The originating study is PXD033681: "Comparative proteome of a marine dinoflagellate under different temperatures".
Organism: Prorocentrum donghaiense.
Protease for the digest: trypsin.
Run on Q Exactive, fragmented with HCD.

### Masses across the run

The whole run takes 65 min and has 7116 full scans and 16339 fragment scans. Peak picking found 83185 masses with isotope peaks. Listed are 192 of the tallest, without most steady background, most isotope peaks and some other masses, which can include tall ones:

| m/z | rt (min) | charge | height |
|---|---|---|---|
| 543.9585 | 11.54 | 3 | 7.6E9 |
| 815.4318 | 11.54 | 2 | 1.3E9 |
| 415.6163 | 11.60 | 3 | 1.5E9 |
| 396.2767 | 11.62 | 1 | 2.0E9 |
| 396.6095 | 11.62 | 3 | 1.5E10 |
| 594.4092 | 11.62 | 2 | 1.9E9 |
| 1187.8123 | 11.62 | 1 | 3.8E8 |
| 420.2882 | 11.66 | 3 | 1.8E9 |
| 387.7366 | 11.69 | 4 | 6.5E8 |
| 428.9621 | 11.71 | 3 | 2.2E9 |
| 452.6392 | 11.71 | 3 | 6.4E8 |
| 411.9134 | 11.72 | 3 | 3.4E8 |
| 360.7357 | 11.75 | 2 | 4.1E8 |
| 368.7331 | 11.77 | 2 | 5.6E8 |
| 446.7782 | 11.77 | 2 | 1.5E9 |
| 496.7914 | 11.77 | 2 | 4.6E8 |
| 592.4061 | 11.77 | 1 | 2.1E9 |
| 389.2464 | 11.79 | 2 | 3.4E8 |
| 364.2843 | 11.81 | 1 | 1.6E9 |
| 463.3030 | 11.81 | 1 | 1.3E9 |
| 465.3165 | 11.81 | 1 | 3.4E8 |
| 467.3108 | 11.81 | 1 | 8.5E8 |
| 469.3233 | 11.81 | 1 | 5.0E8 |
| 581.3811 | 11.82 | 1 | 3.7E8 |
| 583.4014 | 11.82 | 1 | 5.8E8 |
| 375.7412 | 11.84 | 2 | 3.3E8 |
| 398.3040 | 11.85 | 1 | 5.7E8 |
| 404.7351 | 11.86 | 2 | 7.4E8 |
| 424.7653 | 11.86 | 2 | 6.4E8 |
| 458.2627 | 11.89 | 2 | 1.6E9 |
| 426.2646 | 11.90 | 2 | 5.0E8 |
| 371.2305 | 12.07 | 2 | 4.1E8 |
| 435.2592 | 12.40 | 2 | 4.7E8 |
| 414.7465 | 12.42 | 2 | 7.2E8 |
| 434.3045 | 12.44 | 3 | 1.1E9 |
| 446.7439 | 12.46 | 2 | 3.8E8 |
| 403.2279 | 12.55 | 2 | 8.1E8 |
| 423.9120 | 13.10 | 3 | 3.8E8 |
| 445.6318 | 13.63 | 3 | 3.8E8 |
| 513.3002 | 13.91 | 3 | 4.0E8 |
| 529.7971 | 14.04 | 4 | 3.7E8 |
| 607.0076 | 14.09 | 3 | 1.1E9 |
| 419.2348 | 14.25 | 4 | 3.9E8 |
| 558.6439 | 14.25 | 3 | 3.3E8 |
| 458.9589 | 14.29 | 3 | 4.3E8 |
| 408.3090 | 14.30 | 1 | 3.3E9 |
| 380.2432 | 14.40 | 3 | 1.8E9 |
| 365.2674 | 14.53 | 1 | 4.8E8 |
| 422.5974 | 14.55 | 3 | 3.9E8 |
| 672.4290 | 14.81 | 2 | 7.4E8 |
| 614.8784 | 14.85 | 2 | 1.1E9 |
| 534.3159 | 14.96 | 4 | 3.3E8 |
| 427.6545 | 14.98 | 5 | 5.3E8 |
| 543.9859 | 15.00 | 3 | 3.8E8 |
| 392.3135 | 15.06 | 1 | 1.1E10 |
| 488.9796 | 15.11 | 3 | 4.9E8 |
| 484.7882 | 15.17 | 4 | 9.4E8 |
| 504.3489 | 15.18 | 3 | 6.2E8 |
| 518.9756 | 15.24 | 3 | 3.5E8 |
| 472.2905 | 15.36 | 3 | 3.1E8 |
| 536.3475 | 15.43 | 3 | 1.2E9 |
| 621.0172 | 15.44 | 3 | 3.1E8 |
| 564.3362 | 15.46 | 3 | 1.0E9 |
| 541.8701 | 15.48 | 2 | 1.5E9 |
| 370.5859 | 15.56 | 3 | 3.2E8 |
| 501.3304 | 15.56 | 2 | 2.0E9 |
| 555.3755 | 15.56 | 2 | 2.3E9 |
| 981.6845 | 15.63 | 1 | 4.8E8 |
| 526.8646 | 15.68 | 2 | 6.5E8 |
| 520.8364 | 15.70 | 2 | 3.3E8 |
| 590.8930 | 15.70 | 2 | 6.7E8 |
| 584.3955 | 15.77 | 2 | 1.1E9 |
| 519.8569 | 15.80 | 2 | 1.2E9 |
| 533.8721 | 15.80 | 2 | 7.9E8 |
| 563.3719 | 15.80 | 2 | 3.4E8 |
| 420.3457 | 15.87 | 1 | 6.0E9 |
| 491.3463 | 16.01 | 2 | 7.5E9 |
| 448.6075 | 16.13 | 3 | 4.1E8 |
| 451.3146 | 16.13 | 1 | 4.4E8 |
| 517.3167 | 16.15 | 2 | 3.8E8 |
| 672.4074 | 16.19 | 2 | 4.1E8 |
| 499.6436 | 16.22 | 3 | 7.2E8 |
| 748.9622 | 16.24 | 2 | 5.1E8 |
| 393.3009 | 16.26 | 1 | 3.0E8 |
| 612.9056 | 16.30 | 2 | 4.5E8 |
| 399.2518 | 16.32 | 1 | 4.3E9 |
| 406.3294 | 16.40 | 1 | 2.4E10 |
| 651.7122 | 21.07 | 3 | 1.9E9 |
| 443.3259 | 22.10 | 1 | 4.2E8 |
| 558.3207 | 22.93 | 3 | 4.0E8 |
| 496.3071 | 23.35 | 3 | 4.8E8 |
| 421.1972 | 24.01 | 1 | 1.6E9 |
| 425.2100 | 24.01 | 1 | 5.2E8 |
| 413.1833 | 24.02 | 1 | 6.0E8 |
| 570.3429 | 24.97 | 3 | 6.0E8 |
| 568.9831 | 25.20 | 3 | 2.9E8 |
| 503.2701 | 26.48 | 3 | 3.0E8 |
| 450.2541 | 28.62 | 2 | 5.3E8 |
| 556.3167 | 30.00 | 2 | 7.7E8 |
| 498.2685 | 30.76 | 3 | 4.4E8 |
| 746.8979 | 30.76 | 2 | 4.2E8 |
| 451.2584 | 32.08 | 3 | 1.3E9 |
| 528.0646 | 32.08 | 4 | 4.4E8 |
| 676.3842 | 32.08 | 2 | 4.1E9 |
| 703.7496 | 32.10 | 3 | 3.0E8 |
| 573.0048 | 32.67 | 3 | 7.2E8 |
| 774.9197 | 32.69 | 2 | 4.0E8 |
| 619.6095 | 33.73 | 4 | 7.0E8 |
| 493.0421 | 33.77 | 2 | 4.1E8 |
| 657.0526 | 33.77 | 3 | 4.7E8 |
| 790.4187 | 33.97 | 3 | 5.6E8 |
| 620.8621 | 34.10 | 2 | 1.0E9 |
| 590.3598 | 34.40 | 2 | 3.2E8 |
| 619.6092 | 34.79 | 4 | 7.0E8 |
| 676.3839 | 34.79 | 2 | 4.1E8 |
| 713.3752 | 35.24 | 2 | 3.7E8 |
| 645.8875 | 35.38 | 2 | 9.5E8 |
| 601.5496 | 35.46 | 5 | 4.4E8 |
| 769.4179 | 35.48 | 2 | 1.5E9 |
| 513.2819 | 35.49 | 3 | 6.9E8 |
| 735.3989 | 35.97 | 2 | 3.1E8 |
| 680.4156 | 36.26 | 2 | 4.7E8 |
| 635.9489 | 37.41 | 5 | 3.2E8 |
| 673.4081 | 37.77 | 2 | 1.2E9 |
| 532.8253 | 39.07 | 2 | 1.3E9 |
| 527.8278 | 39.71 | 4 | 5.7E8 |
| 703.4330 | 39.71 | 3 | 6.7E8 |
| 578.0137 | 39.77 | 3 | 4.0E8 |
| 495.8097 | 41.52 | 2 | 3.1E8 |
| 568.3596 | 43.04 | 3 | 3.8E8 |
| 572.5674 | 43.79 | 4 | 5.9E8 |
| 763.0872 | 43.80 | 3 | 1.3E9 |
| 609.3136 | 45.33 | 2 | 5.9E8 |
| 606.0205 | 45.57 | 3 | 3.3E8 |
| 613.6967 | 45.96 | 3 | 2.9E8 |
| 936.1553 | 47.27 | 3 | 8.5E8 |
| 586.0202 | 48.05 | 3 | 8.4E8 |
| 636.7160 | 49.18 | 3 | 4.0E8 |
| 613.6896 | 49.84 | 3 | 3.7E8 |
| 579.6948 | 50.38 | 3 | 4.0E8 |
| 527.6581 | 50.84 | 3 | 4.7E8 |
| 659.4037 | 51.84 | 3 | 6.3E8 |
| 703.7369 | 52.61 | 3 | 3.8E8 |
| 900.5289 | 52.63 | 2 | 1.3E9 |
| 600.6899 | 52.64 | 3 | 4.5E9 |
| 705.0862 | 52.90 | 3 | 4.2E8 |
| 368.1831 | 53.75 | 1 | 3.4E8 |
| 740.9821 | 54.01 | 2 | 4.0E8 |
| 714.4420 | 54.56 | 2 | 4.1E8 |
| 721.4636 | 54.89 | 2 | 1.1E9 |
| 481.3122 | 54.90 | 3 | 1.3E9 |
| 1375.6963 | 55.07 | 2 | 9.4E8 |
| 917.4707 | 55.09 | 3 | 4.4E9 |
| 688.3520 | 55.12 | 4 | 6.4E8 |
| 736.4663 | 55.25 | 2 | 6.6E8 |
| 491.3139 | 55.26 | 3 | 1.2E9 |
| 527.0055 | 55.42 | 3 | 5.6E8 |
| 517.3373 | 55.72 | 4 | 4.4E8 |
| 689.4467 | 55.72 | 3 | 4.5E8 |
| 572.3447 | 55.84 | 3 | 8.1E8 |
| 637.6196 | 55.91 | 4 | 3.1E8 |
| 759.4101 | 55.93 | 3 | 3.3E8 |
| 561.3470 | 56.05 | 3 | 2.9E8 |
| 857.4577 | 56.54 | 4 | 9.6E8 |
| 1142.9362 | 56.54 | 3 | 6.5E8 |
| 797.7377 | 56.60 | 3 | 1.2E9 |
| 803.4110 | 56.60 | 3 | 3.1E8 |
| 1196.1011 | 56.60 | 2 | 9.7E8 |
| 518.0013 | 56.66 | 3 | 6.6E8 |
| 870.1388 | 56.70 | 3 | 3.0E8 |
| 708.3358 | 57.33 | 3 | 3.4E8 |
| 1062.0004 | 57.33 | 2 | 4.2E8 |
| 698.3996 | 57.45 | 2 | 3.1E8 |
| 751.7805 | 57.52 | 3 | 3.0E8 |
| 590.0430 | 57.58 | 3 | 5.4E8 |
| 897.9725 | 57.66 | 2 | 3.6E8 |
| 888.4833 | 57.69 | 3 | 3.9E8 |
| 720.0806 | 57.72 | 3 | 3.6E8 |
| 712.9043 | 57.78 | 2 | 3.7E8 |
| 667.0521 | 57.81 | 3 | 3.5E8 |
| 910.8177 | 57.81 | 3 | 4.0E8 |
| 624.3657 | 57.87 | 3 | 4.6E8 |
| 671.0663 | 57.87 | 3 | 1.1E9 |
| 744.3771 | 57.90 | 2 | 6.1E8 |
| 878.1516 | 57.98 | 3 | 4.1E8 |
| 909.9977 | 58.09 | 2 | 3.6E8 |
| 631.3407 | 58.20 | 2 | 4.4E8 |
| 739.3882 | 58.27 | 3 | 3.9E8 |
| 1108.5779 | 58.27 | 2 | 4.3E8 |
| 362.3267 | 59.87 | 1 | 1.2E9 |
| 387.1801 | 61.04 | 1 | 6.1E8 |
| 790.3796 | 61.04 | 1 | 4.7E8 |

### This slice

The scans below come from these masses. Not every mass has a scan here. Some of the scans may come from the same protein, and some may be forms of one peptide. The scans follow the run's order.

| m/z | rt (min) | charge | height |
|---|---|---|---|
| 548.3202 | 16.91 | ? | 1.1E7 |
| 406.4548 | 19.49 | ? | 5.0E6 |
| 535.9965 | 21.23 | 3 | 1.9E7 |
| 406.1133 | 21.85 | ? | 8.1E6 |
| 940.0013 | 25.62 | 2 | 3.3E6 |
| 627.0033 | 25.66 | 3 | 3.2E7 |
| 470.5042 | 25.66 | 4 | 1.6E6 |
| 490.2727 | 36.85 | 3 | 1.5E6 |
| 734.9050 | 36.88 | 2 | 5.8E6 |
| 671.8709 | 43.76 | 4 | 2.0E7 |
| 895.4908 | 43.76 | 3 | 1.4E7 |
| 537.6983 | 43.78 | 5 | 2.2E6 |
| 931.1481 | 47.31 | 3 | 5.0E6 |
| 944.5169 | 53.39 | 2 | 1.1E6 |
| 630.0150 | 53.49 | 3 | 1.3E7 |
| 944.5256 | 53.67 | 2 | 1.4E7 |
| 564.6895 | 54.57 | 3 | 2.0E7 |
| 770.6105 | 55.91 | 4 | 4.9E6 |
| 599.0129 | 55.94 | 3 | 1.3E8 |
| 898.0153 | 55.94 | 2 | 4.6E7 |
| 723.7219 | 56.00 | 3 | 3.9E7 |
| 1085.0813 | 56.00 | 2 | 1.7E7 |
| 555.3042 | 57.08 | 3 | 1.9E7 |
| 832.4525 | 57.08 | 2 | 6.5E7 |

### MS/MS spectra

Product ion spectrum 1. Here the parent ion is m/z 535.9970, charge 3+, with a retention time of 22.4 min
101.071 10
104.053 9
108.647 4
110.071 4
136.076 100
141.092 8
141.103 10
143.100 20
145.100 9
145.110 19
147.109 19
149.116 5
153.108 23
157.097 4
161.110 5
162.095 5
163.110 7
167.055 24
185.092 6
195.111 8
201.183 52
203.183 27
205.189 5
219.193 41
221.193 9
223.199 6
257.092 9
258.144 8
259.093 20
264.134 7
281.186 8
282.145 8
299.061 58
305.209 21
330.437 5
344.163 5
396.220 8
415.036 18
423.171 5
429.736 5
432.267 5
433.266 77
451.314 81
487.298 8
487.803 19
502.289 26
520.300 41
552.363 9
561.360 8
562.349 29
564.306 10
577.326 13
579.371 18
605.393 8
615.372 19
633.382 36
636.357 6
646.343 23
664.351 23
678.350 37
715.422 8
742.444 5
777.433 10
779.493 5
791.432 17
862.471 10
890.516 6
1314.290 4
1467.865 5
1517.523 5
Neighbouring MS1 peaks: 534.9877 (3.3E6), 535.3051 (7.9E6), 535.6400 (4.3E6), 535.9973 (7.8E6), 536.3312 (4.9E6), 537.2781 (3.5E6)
Possible identities: none found

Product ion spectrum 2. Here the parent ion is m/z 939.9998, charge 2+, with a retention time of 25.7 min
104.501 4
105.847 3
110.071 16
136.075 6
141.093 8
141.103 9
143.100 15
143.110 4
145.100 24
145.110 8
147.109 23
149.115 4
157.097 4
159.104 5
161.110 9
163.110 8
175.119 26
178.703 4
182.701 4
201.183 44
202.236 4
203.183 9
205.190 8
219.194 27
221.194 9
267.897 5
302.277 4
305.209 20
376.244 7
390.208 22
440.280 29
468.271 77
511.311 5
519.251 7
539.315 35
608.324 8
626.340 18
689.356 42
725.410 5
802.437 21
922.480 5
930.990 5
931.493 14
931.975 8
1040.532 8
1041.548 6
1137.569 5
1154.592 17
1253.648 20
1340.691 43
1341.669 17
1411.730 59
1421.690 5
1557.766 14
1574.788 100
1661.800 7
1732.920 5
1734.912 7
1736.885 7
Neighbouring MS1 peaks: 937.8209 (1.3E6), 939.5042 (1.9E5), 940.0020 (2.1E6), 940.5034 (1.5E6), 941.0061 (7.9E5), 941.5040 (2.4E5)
Possible identities:
  (+304.21)-YASVNTHLGIEQSR [0.99]
Source protein: Casein kinase I (PCOR1329_LOCUS20076, A0ABN9RI83, Prorocentrum cordatum)
Assigned peaks:
175.119  y(1)
390.208  y(3)
519.251  y(4)
689.356  y(6)
802.437  y(7)
1040.532  y(9)
1154.592  y(10)
1253.648  y(11)
1340.691  y(12)
1411.730  y(13)
468.271  b(1)
539.315  b(2)
626.340  b(3)
725.410  b(4)
1137.569  y(10)-NH3
608.324  b(3)-H2O
922.480  b(6)-H2O
440.280  a(1)
511.311  a(2)
930.990  precursor-H2O++
931.493  precursor-NH3++
110.071  H immonium
136.075  Y immonium
305.209  whole tag

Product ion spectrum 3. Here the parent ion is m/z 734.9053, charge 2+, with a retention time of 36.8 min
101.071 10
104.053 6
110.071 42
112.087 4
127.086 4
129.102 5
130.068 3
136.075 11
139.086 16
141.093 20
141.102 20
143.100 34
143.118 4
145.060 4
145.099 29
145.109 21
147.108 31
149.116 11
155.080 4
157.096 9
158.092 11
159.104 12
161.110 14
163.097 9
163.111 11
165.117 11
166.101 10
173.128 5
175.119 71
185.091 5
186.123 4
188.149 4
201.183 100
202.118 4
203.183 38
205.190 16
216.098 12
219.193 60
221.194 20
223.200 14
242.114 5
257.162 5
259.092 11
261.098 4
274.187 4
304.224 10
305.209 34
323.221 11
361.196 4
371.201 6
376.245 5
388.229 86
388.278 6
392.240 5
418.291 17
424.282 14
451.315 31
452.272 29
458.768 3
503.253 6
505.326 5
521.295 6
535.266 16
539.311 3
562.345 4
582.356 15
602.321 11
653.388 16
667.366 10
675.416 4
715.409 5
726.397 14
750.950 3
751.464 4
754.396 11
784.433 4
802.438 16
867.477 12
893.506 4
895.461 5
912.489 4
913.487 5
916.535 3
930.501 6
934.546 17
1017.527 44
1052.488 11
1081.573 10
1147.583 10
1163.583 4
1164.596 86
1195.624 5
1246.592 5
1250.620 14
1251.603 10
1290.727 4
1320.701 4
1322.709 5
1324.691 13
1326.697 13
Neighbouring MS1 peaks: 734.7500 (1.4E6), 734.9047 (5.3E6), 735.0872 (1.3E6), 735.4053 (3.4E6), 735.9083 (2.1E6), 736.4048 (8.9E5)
Possible identities:
  (+304.21)-FSQSLVN(+0.98)NVR [0.99]
Source protein: VPS10 domain-containing protein (PCOR1329_LOCUS70052, A0ABN9WW13, Prorocentrum cordatum)
Assigned peaks:
175.119  y(1)
274.187  y(2)
388.229  y(3)
503.253  y(4)
602.321  y(5)
715.409  y(6)
802.438  y(7)
930.501  y(8)
1017.527  y(9)
452.272  b(1)
539.311  b(2)
667.366  b(3)
754.396  b(4)
867.477  b(5)
1081.573  b(7)
1195.624  b(8)
158.092  y(1)-NH3
257.162  y(2)-NH3
371.201  y(3)-NH3
784.433  y(7)-H2O
912.489  y(8)-H2O
913.487  y(8)-NH3
521.295  b(2)-H2O
424.282  a(1)
726.397  precursor-NH3++
101.071  Q immonium
112.087  R-NH3 immonium
305.209  whole tag

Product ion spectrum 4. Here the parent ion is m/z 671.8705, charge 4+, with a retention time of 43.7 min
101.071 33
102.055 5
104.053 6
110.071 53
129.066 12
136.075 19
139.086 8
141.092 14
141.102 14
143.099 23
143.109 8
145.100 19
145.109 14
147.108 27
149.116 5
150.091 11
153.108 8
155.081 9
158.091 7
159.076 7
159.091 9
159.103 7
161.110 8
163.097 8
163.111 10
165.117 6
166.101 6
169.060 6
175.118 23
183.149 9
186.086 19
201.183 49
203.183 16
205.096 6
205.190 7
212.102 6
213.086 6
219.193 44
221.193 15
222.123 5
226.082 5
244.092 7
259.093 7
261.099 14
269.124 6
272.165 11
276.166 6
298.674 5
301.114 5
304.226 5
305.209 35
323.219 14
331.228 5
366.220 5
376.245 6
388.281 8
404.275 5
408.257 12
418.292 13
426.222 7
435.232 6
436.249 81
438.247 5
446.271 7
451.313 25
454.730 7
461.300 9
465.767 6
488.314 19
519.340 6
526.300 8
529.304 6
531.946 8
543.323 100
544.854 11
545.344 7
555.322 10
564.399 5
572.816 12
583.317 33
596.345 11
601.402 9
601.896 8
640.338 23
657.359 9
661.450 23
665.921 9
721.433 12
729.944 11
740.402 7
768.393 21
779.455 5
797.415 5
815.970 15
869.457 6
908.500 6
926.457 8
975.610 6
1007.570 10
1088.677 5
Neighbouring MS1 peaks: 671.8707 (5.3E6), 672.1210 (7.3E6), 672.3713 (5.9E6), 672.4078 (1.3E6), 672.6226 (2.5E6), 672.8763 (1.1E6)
Possible identities:
  (+304.21)-MFGQTGQGDQELLK(+304.21)PGLTR [0.99]
Source protein: Uncharacterized protein (PCOR1329_LOCUS64762, A0ABN9WAL4, Prorocentrum cordatum)
Assigned peaks:
175.118  y(1)
276.166  y(2)
446.271  y(4)
543.323  y(5)
272.165  y(5)++
975.610  y(6)
488.314  y(6)++
544.854  y(7)++
601.402  y(8)++
665.921  y(9)++
729.944  y(10)++
815.970  y(12)++
908.500  y(14)++
436.249  b(1)
583.317  b(2)
640.338  b(3)
768.393  b(4)
869.457  b(5)
926.457  b(6)
158.091  y(1)-NH3
526.300  y(5)-NH3
721.433  y(10)-NH3++
408.257  a(1)
555.322  a(2)
740.402  a(4)
301.114  int. QGD
101.071  Q immonium
102.055  E immonium
104.053  M immonium
305.209  whole tag

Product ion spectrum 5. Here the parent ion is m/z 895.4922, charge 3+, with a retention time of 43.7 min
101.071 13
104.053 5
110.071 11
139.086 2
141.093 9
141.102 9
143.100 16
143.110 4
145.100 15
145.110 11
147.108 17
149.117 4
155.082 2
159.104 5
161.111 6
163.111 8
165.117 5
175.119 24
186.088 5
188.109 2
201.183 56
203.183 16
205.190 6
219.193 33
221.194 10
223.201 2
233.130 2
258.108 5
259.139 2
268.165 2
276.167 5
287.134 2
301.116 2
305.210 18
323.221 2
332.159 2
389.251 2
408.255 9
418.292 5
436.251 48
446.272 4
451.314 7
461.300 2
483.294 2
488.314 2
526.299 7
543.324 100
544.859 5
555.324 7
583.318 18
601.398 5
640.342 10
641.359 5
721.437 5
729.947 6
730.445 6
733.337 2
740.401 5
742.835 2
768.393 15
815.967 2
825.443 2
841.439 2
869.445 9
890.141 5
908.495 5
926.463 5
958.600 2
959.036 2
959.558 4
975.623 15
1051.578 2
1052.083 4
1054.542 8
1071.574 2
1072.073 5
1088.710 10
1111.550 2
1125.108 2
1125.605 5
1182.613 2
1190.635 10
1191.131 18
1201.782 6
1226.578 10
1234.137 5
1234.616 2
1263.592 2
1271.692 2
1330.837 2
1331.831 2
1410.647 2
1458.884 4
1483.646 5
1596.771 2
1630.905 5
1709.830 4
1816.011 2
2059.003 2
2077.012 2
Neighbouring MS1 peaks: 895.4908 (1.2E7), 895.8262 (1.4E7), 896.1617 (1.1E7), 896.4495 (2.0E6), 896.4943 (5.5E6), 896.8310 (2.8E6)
Same neutral mass as scan 4, in a different charge state and at about the same time. Recurring here: scan 4's y(4), y(5), y(6), y(6)++, y(7)++, y(8)++, y(10)++ and y(12)++.
Possible identities:
  (+304.21)-MFGQTGQGDQELLK(+304.21)PGLTR [0.99]
Source protein: Uncharacterized protein (PCOR1329_LOCUS64762, A0ABN9WAL4, Prorocentrum cordatum)
Assigned peaks:
175.119  y(1)
276.167  y(2)
389.251  y(3)
446.272  y(4)
543.324  y(5)
975.623  y(6)
488.314  y(6)++
1088.710  y(7)
544.859  y(7)++
1201.782  y(8)
601.398  y(8)++
1330.837  y(9)
1458.884  y(10)
729.947  y(10)++
815.967  y(12)++
1816.011  y(14)
959.036  y(15)++
1051.578  y(17)++
1125.108  y(18)++
436.251  b(1)
583.318  b(2)
640.342  b(3)
768.393  b(4)
869.445  b(5)
926.463  b(6)
1054.542  b(7)
1111.550  b(8)
1226.578  b(9)
1596.771  b(12)
1709.830  b(13)
1071.574  b(14)++
259.139  y(2)-NH3
526.299  y(5)-NH3
958.600  y(6)-NH3
721.437  y(10)-NH3++
408.255  a(1)
555.324  a(2)
740.401  a(4)
155.082  int. PG
186.088  int. GQ
258.108  int. QE
268.165  int. PGL
287.134  int. GQT
301.116  int. QGD
101.071  Q immonium
104.053  M immonium
305.210  whole tag
730.445  y(10)++ iso1
1052.083  y(17)++ iso1
1072.073  b(14)++ iso1
1125.605  y(18)++ iso1
1331.831  y(9) iso1

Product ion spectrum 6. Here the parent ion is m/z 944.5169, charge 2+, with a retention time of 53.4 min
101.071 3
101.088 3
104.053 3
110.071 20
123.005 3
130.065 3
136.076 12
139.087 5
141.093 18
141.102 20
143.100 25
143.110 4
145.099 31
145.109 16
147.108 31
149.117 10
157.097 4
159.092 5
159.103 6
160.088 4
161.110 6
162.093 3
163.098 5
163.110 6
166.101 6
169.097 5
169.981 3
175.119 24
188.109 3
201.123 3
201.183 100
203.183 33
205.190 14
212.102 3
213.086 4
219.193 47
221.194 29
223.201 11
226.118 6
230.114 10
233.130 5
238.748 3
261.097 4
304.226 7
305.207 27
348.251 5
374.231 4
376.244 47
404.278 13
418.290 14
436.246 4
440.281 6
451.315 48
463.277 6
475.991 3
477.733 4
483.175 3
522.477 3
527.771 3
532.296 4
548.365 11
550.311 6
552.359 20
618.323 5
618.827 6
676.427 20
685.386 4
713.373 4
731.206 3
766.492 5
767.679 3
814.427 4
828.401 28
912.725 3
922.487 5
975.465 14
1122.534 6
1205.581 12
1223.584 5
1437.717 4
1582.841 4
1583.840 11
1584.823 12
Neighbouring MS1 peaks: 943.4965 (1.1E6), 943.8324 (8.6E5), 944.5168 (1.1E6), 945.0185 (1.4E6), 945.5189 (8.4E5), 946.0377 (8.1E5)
Possible identities:
  (+304.21)-ASSYDFFTITK(+304.21) [0.99]
Source protein: Vacuolar protein sorting-associated protein 26 (PCOR1329_LOCUS36353, A0ABN9T7I5, Prorocentrum cordatum)
Assigned peaks:
451.315  y(1)
552.359  y(2)
766.492  y(4)
376.244  b(1)
463.277  b(2)
550.311  b(3)
713.373  b(4)
828.401  b(5)
975.465  b(6)
1122.534  b(7)
1223.584  b(8)
1437.717  b(10)
532.296  b(3)-H2O
1205.581  b(8)-H2O
348.251  a(1)
136.076  Y immonium

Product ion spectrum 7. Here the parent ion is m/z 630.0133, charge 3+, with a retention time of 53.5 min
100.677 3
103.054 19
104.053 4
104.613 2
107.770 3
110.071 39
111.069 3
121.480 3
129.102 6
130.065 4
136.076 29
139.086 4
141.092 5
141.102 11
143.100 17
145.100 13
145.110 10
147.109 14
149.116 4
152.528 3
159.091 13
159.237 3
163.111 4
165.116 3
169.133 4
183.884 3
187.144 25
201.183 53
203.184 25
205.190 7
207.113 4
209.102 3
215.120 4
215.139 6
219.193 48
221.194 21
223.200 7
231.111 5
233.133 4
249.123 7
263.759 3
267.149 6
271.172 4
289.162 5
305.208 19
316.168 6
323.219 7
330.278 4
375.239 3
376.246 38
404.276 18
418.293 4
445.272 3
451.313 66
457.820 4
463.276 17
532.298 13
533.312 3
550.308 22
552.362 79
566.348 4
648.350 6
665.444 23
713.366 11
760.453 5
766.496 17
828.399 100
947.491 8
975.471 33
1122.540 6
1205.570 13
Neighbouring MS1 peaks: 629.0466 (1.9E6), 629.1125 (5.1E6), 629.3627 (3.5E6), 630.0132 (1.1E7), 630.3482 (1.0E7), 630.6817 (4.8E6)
Same neutral mass as scan 6, in a different charge state and at about the same time. Shared peaks include that scan's b(3), b(4), b(5), b(6), b(7), y(1), y(2) and y(4).
Possible identities:
  (+304.21)-ASSYDFFTITK(+304.21) [0.99]
Source protein: Vacuolar protein sorting-associated protein 26 (PCOR1329_LOCUS36353, A0ABN9T7I5, Prorocentrum cordatum)
Assigned peaks:
451.313  y(1)
552.362  y(2)
665.444  y(3)
766.496  y(4)
376.246  b(1)
463.276  b(2)
550.308  b(3)
713.366  b(4)
828.399  b(5)
975.471  b(6)
1122.540  b(7)
375.239  y(4)-NH3++
445.272  b(2)-H2O
532.298  b(3)-H2O
1205.570  b(8)-H2O
187.144  int. TI-CO
215.139  int. TI
231.111  int. FT-H2O
249.123  int. FT
136.076  Y immonium
305.208  whole tag

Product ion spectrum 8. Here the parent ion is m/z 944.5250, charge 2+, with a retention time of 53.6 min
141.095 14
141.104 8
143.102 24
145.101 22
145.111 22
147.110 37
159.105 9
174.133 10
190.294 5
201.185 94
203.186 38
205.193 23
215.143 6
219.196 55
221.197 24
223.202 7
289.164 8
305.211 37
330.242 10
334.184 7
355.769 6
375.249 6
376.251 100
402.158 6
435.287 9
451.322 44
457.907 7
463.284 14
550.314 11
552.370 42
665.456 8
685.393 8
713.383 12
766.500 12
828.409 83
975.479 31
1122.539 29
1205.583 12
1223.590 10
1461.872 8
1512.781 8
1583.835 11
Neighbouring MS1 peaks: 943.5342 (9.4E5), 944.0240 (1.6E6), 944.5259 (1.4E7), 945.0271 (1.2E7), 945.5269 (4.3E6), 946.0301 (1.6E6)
Same precursor as scan 6 and at about the same time. The peaks in common include that scan's b(4), b(5), b(6), b(7), b(8), y(1), y(2) and y(4).
Possible identities:
  (+304.21)-ASSYDFFTITK(+304.21) [0.90]
Source protein: Vacuolar protein sorting-associated protein 26 (PCOR1329_LOCUS36353, A0ABN9T7I5, Prorocentrum cordatum)
Assigned peaks:
451.322  y(1)
552.370  y(2)
665.456  y(3)
766.500  y(4)
1512.781  y(10)
376.251  b(1)
463.284  b(2)
550.314  b(3)
713.383  b(4)
828.409  b(5)
975.479  b(6)
1122.539  b(7)
1223.590  b(8)
1205.583  b(8)-H2O
435.287  a(2)

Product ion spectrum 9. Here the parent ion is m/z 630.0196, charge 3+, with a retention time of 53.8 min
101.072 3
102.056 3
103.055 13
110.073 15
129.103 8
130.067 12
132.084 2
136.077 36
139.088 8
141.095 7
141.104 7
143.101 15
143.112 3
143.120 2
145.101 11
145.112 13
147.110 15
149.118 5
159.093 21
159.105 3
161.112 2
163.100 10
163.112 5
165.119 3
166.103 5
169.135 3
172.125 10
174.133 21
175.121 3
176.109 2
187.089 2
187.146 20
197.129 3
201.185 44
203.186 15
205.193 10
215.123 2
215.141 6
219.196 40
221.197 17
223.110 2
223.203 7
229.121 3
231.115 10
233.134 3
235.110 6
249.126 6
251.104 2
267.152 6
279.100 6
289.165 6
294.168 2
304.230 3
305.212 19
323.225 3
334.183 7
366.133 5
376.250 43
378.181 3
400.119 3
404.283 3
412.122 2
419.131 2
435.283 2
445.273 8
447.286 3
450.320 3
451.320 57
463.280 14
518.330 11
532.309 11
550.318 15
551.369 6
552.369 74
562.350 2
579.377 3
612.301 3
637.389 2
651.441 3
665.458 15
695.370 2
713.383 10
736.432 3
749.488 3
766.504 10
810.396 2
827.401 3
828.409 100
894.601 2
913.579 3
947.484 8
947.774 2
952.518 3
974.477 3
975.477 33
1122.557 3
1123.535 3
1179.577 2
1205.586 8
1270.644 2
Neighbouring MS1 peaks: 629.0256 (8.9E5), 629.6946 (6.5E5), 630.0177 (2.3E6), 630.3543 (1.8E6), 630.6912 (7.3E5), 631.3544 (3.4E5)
The same neutral mass as scan 8, at another charge and at about the same time. The peaks in common include scan 8's b(4), b(5), b(6), b(7), y(1), y(2), y(3) and y(4).
Possible identities:
  (+304.21)-ASSYDFFTITK(+304.21) [0.90]
Source protein: Vacuolar protein sorting-associated protein 26 (PCOR1329_LOCUS36353, A0ABN9T7I5, Prorocentrum cordatum)
Assigned peaks:
451.320  y(1)
552.369  y(2)
665.458  y(3)
766.504  y(4)
913.579  y(5)
376.250  b(1)
463.280  b(2)
550.318  b(3)
713.383  b(4)
828.409  b(5)
975.477  b(6)
1122.557  b(7)
445.273  b(2)-H2O
532.309  b(3)-H2O
695.370  b(4)-H2O
810.396  b(5)-H2O
1205.586  b(8)-H2O
435.283  a(2)
947.484  a(6)
187.146  int. TI-CO
197.129  int. TI-H2O
215.141  int. TI
223.110  int. SY-CO
231.115  int. FT-H2O
249.126  int. FT
251.104  int. SY
279.100  int. YD
366.133  int. SYD
136.077  Y immonium
305.212  whole tag

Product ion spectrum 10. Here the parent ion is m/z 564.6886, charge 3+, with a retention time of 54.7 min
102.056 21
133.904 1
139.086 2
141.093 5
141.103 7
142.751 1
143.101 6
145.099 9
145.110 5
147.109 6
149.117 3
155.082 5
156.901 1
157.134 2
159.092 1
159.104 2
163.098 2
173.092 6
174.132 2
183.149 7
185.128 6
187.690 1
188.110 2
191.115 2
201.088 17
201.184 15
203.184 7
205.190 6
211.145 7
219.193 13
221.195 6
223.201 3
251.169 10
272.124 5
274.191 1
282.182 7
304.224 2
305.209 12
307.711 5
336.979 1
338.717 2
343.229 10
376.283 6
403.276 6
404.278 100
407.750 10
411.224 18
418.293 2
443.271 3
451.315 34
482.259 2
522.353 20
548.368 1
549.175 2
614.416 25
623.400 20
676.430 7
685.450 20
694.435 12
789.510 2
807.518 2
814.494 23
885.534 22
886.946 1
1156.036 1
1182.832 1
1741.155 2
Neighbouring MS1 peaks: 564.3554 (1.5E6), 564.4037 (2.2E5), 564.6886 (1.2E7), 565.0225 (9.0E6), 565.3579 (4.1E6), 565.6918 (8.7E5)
Possible identities:
  (+304.21)-VPLAEALATAK(+304.21) [0.99]
Source protein: Uncharacterized protein (PCOR1329_LOCUS57046, A0ABN9VDH7, Prorocentrum cordatum)
Assigned peaks:
451.315  y(1)
522.353  y(2)
623.400  y(3)
694.435  y(4)
807.518  y(5)
404.278  b(1)
614.416  b(3)
685.450  b(4)
814.494  b(5)
885.534  b(6)
676.430  y(4)-H2O
338.717  y(4)-H2O++
789.510  y(5)-H2O
376.283  a(1)
155.082  int. AT-H2O
157.134  int. LA-CO
173.092  int. AT
183.149  int. PL-CO
185.128  int. LA
201.088  int. AE
211.145  int. PL
272.124  int. AEA
282.182  int. PLA
411.224  int. PLAE
482.259  int. PLAEA
102.056  E immonium
305.209  whole tag

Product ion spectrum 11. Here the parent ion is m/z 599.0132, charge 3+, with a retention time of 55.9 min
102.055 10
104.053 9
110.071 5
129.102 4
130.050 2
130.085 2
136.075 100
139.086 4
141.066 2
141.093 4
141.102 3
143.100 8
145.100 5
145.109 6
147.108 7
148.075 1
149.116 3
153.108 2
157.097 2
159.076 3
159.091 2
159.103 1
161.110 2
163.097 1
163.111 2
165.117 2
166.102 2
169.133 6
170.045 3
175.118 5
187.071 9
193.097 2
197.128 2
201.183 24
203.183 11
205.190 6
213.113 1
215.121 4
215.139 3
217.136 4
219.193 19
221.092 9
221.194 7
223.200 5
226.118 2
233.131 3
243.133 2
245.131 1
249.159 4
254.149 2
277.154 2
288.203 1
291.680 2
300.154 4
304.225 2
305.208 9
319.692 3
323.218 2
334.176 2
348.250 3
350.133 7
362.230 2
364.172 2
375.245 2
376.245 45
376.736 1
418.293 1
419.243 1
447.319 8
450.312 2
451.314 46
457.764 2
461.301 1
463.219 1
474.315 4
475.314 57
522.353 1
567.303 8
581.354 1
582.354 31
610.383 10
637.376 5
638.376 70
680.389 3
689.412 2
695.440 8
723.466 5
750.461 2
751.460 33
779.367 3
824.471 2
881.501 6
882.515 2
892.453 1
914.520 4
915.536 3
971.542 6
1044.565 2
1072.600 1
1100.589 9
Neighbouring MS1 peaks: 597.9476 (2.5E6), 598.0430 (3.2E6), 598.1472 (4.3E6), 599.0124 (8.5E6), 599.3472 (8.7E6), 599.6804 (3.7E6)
Possible identities:
  (+304.21)-AVYLYGELMK(+304.21) [0.75]
Assigned peaks:
451.314  y(1)
582.354  y(2)
291.680  y(2)++
695.440  y(3)
824.471  y(4)
881.501  y(5)
1044.565  y(6)
376.245  b(1)
475.314  b(2)
638.376  b(3)
751.460  b(4)
914.520  b(5)
971.542  b(6)
1100.589  b(7)
348.250  a(1)
447.319  a(2)
610.383  a(3)
723.466  a(4)
159.076  int. GE-CO
187.071  int. GE
193.097  int. YG-CO
215.139  int. EL-CO
217.136  int. LM-CO
221.092  int. YG
243.133  int. EL
245.131  int. LM
249.159  int. YL-CO
277.154  int. YL
300.154  int. GEL
334.176  int. LYG
350.133  int. YGE
102.055  E immonium
104.053  M immonium
136.075  Y immonium
305.208  whole tag

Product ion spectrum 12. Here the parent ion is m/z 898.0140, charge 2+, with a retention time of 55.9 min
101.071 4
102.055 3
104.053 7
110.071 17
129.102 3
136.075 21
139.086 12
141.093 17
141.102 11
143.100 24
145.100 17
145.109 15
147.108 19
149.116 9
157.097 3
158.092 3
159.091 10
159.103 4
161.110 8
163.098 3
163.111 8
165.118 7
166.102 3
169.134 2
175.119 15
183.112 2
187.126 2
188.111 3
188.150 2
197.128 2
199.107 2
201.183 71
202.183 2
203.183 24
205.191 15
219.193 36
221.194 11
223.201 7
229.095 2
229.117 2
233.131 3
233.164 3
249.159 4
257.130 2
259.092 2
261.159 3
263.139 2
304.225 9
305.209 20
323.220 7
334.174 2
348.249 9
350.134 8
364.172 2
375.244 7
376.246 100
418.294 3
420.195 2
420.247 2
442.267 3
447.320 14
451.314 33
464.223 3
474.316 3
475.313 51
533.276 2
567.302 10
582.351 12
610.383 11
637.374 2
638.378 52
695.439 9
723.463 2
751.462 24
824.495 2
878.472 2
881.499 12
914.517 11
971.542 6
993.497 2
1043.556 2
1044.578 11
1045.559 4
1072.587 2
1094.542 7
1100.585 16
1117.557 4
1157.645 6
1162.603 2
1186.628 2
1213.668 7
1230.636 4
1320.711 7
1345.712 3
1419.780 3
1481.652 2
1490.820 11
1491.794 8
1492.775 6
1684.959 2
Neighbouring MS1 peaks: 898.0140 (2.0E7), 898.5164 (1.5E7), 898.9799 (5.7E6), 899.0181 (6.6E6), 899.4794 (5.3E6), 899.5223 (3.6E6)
Possible identities:
  (+304.21)-AVYLYGELMK(+304.21) [0.75]
Assigned peaks:
451.314  y(1)
582.351  y(2)
695.439  y(3)
881.499  y(5)
1044.578  y(6)
1157.645  y(7)
1320.711  y(8)
1419.780  y(9)
376.246  b(1)
475.313  b(2)
638.378  b(3)
751.462  b(4)
914.517  b(5)
971.542  b(6)
1100.585  b(7)
1213.668  b(8)
348.249  a(1)
447.320  a(2)
610.383  a(3)
723.463  a(4)
1072.587  a(7)
263.139  int. VY
334.174  int. LYG
350.134  int. YGE
102.055  E immonium
104.053  M immonium
136.075  Y immonium
305.209  whole tag

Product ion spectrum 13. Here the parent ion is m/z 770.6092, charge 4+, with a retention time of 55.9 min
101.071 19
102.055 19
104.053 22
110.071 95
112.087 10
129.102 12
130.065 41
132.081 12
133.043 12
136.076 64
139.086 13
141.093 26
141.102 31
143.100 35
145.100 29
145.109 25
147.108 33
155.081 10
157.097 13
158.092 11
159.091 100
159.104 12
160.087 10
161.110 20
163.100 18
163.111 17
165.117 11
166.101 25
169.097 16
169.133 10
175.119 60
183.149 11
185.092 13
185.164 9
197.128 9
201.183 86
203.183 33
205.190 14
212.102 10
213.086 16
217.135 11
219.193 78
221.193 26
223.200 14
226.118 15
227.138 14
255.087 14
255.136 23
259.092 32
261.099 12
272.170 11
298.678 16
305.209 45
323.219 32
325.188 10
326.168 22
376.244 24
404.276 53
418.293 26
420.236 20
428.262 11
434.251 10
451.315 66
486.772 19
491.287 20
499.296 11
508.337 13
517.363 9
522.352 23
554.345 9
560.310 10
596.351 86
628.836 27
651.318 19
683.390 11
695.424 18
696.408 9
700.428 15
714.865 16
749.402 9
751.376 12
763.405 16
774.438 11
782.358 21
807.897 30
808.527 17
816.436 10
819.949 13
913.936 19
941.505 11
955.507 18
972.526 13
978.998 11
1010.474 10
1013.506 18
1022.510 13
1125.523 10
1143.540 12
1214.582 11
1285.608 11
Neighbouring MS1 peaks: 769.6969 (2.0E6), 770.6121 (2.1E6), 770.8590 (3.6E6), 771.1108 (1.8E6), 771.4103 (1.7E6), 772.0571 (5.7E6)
Possible identities:
  (+304.21)-WC(+57.02)MIDNEPDWGDFHPLGYRPNR [0.90]
Source protein: Uncharacterized protein (PCOR1329_LOCUS80114, A0ABN9XYV4, Prorocentrum cordatum)
Assigned peaks:
175.119  y(1)
972.526  y(8)
486.772  y(8)++
628.836  y(10)++
714.865  y(12)++
807.897  y(13)++
913.936  y(15)++
491.287  b(1)
651.318  b(2)
782.358  b(3)
1010.474  b(5)
158.092  y(1)-NH3
955.507  y(8)-NH3
102.055  E immonium
104.053  M immonium
110.071  H immonium
112.087  R-NH3 immonium
133.043  C(cam) immonium
136.076  Y immonium
159.091  W immonium

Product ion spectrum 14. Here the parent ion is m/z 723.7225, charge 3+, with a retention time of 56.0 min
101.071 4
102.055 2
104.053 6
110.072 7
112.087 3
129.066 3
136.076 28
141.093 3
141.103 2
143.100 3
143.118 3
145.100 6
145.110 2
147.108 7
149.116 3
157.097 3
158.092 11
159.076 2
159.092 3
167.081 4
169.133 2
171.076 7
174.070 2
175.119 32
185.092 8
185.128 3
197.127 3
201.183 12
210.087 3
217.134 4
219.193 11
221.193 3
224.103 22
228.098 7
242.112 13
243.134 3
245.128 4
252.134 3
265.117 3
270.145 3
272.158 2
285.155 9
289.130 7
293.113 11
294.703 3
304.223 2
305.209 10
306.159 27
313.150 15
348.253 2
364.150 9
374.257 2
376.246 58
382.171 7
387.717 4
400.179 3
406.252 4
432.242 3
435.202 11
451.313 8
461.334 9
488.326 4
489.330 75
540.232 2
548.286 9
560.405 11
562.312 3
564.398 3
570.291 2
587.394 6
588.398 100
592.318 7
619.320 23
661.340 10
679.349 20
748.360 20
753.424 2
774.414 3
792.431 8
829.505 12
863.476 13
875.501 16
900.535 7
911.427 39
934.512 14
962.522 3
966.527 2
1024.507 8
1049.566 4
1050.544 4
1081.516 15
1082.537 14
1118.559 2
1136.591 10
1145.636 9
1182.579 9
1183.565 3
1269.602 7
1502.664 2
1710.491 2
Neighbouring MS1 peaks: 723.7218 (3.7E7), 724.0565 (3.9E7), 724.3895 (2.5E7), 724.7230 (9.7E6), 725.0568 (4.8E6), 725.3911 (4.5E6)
Possible identities:
  (+304.21)-AIVPSGASTGIYEALEMR [0.99]
Source protein: phosphopyruvate hydratase (PCOR1329_LOCUS51639, A0ABN9UTW9, Prorocentrum cordatum)
Assigned peaks:
175.119  y(1)
306.159  y(2)
435.202  y(3)
548.286  y(4)
619.320  y(5)
748.360  y(6)
911.427  y(7)
1024.507  y(8)
1081.516  y(9)
1182.579  y(10)
1269.602  y(11)
376.246  b(1)
489.330  b(2)
588.398  b(3)
829.505  b(6)
900.535  b(7)
1145.636  b(10)
158.092  y(1)-NH3
289.130  y(2)-NH3
348.253  a(1)
461.334  a(2)
560.405  a(3)
101.071  int. GA-CO
129.066  int. GA
157.097  int. PS-CO
159.076  int. AS
167.081  int. PS-H2O
169.133  int. VP-CO
185.092  int. PS
185.128  int. AL
197.127  int. VP
224.103  int. PSG-H2O
242.112  int. PSG
243.134  int. LE
265.117  int. YE-CO
272.158  int. TGI
293.113  int. YE
313.150  int. PSGA
364.150  int. YEA
400.179  int. PSGAS
102.055  E immonium
104.053  M immonium
112.087  R-NH3 immonium
136.076  Y immonium
305.209  whole tag

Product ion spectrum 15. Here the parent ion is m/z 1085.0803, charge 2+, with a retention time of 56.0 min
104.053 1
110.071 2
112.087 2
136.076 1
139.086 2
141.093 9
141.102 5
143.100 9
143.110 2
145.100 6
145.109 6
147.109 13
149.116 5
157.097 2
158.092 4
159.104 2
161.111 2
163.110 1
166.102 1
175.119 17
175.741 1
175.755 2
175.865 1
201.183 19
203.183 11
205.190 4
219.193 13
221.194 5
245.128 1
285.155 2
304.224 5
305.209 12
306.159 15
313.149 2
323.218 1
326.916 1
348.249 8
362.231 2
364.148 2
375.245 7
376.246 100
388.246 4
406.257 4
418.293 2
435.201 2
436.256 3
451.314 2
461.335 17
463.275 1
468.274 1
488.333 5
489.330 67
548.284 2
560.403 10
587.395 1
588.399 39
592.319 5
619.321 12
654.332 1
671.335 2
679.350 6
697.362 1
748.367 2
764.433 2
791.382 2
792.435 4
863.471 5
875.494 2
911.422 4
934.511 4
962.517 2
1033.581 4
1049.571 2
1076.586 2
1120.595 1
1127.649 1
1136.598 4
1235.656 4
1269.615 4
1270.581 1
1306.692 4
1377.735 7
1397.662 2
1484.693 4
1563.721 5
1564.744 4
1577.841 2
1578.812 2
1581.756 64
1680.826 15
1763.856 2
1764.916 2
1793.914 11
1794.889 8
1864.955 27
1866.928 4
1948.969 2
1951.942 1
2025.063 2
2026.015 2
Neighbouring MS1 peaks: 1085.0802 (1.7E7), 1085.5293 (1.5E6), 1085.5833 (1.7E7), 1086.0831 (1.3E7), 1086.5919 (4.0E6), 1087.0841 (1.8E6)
The same neutral mass as scan 14, in a different charge state and at about the same time. Recurring here: that scan's y(1), y(2), y(3), y(4), y(5), y(6), y(7) and y(11).
Possible identities:
  (+304.21)-AIVPSGASTGIYEALEMR [0.99]
Source protein: phosphopyruvate hydratase (PCOR1329_LOCUS51639, A0ABN9UTW9, Prorocentrum cordatum)
Assigned peaks:
175.119  y(1)
306.159  y(2)
435.201  y(3)
548.284  y(4)
619.321  y(5)
748.367  y(6)
911.422  y(7)
1269.615  y(11)
1397.662  y(13)
1484.693  y(14)
1581.756  y(15)
791.382  y(15)++
1680.826  y(16)
1793.914  y(17)
376.246  b(1)
489.330  b(2)
588.399  b(3)
158.092  y(1)-NH3
1563.721  y(15)-H2O
1564.744  y(15)-NH3
1127.649  b(10)-H2O
348.249  a(1)
461.335  a(2)
560.403  a(3)
313.149  int. PSGA
364.148  int. YEA
104.053  M immonium
112.087  R-NH3 immonium
136.076  Y immonium

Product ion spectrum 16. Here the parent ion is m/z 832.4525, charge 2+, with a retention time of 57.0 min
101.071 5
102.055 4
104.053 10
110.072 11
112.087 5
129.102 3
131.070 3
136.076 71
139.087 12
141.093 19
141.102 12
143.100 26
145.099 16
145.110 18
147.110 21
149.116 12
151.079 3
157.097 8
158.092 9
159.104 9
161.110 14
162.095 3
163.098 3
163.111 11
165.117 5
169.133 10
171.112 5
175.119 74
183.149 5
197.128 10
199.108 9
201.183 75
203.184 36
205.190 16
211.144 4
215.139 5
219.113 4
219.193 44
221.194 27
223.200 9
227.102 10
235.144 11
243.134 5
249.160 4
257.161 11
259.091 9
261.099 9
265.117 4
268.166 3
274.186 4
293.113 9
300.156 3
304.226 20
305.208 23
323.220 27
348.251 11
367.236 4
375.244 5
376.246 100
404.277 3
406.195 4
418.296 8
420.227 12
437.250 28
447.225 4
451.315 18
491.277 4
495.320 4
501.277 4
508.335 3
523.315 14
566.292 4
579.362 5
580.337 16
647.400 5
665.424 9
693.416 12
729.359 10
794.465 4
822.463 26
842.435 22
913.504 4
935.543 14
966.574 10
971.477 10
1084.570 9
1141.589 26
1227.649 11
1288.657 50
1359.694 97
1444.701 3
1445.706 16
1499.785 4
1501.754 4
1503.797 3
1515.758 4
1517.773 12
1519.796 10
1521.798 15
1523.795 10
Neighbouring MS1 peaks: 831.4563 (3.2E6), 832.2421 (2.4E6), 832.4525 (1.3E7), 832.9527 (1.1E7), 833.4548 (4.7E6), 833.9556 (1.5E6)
Possible identities:
  (+304.21)-AFGLELYEYVR [0.99]
Source protein: phosphopyruvate hydratase (PCOR1329_LOCUS51639, A0ABN9UTW9, Prorocentrum cordatum)
Assigned peaks:
175.119  y(1)
274.186  y(2)
437.250  y(3)
566.292  y(4)
729.359  y(5)
842.435  y(6)
971.477  y(7)
1084.570  y(8)
1141.589  y(9)
1288.657  y(10)
376.246  b(1)
523.315  b(2)
580.337  b(3)
693.416  b(4)
822.463  b(5)
935.543  b(6)
1227.649  b(8)
158.092  y(1)-NH3
257.161  y(2)-NH3
420.227  y(3)-NH3
348.251  a(1)
495.320  a(2)
665.424  a(4)
794.465  a(5)
300.156  int. GLE
406.195  int. ELY
447.225  int. FGLE
102.055  E immonium
112.087  R-NH3 immonium
136.076  Y immonium

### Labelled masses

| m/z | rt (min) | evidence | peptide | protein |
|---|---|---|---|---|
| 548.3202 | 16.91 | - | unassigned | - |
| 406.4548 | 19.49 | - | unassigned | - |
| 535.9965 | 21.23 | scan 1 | unassigned | - |
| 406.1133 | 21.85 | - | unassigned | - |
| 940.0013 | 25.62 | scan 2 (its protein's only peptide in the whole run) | (+304.21)-YASVNTHLGIEQSR | Casein kinase I (A0ABN9RI83) (rests on one peptide) |
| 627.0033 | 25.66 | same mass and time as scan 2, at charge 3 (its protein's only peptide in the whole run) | (+304.21)-YASVNTHLGIEQSR | Casein kinase I (A0ABN9RI83) (rests on one peptide) |
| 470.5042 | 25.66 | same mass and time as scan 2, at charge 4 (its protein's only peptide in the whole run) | (+304.21)-YASVNTHLGIEQSR | Casein kinase I (A0ABN9RI83) (rests on one peptide) |
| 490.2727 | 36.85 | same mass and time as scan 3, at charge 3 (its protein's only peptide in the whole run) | (+304.21)-FSQSLVN(+0.98)NVR | VPS10 domain-containing protein (A0ABN9WW13) (rests on one peptide) |
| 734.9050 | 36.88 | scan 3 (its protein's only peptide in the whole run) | (+304.21)-FSQSLVN(+0.98)NVR | VPS10 domain-containing protein (A0ABN9WW13) (rests on one peptide) |
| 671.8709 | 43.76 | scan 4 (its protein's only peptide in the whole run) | (+304.21)-MFGQTGQGDQELLK(+304.21)PGLTR | Uncharacterized protein (A0ABN9WAL4) (rests on one peptide) |
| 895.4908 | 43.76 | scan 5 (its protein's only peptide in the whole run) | (+304.21)-MFGQTGQGDQELLK(+304.21)PGLTR | Uncharacterized protein (A0ABN9WAL4) (rests on one peptide) |
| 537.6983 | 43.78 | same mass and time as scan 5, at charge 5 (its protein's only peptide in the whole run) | (+304.21)-MFGQTGQGDQELLK(+304.21)PGLTR | Uncharacterized protein (A0ABN9WAL4) (rests on one peptide) |
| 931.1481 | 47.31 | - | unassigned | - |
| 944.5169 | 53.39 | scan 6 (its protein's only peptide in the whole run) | (+304.21)-ASSYDFFTITK(+304.21) | Vacuolar protein sorting-associated protein 26 (A0ABN9T7I5) (rests on one peptide) |
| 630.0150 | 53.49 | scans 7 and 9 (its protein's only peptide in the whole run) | (+304.21)-ASSYDFFTITK(+304.21) | Vacuolar protein sorting-associated protein 26 (A0ABN9T7I5) (rests on one peptide) |
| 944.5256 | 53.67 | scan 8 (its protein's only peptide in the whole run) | (+304.21)-ASSYDFFTITK(+304.21) | Vacuolar protein sorting-associated protein 26 (A0ABN9T7I5) (rests on one peptide) |
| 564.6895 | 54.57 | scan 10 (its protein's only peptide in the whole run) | (+304.21)-VPLAEALATAK(+304.21) | Uncharacterized protein (A0ABN9VDH7) (rests on one peptide) |
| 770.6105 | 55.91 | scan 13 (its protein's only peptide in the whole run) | (+304.21)-WC(+57.02)MIDNEPDWGDFHPLGYRPNR | Uncharacterized protein (A0ABN9XYV4) (rests on one peptide) |
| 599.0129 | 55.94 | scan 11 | (+304.21)-AVYLYGELMK(+304.21) (uncertain) | - |
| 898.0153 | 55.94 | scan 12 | (+304.21)-AVYLYGELMK(+304.21) (uncertain) | - |
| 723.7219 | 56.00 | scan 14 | (+304.21)-AIVPSGASTGIYEALEMR | phosphopyruvate hydratase (A0ABN9UTW9) |
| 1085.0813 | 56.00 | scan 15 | (+304.21)-AIVPSGASTGIYEALEMR | phosphopyruvate hydratase (A0ABN9UTW9) |
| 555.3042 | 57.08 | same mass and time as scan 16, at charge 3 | (+304.21)-AFGLELYEYVR | phosphopyruvate hydratase (A0ABN9UTW9) |
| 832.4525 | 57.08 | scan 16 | (+304.21)-AFGLELYEYVR | phosphopyruvate hydratase (A0ABN9UTW9) |

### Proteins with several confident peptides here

- Scans 14, 15 and 16: 2 peptides of phosphopyruvate hydratase (PCOR1329_LOCUS51639, A0ABN9UTW9, Prorocentrum cordatum). These scans cover residues 588-605 and 683-693 of its 1898 residues.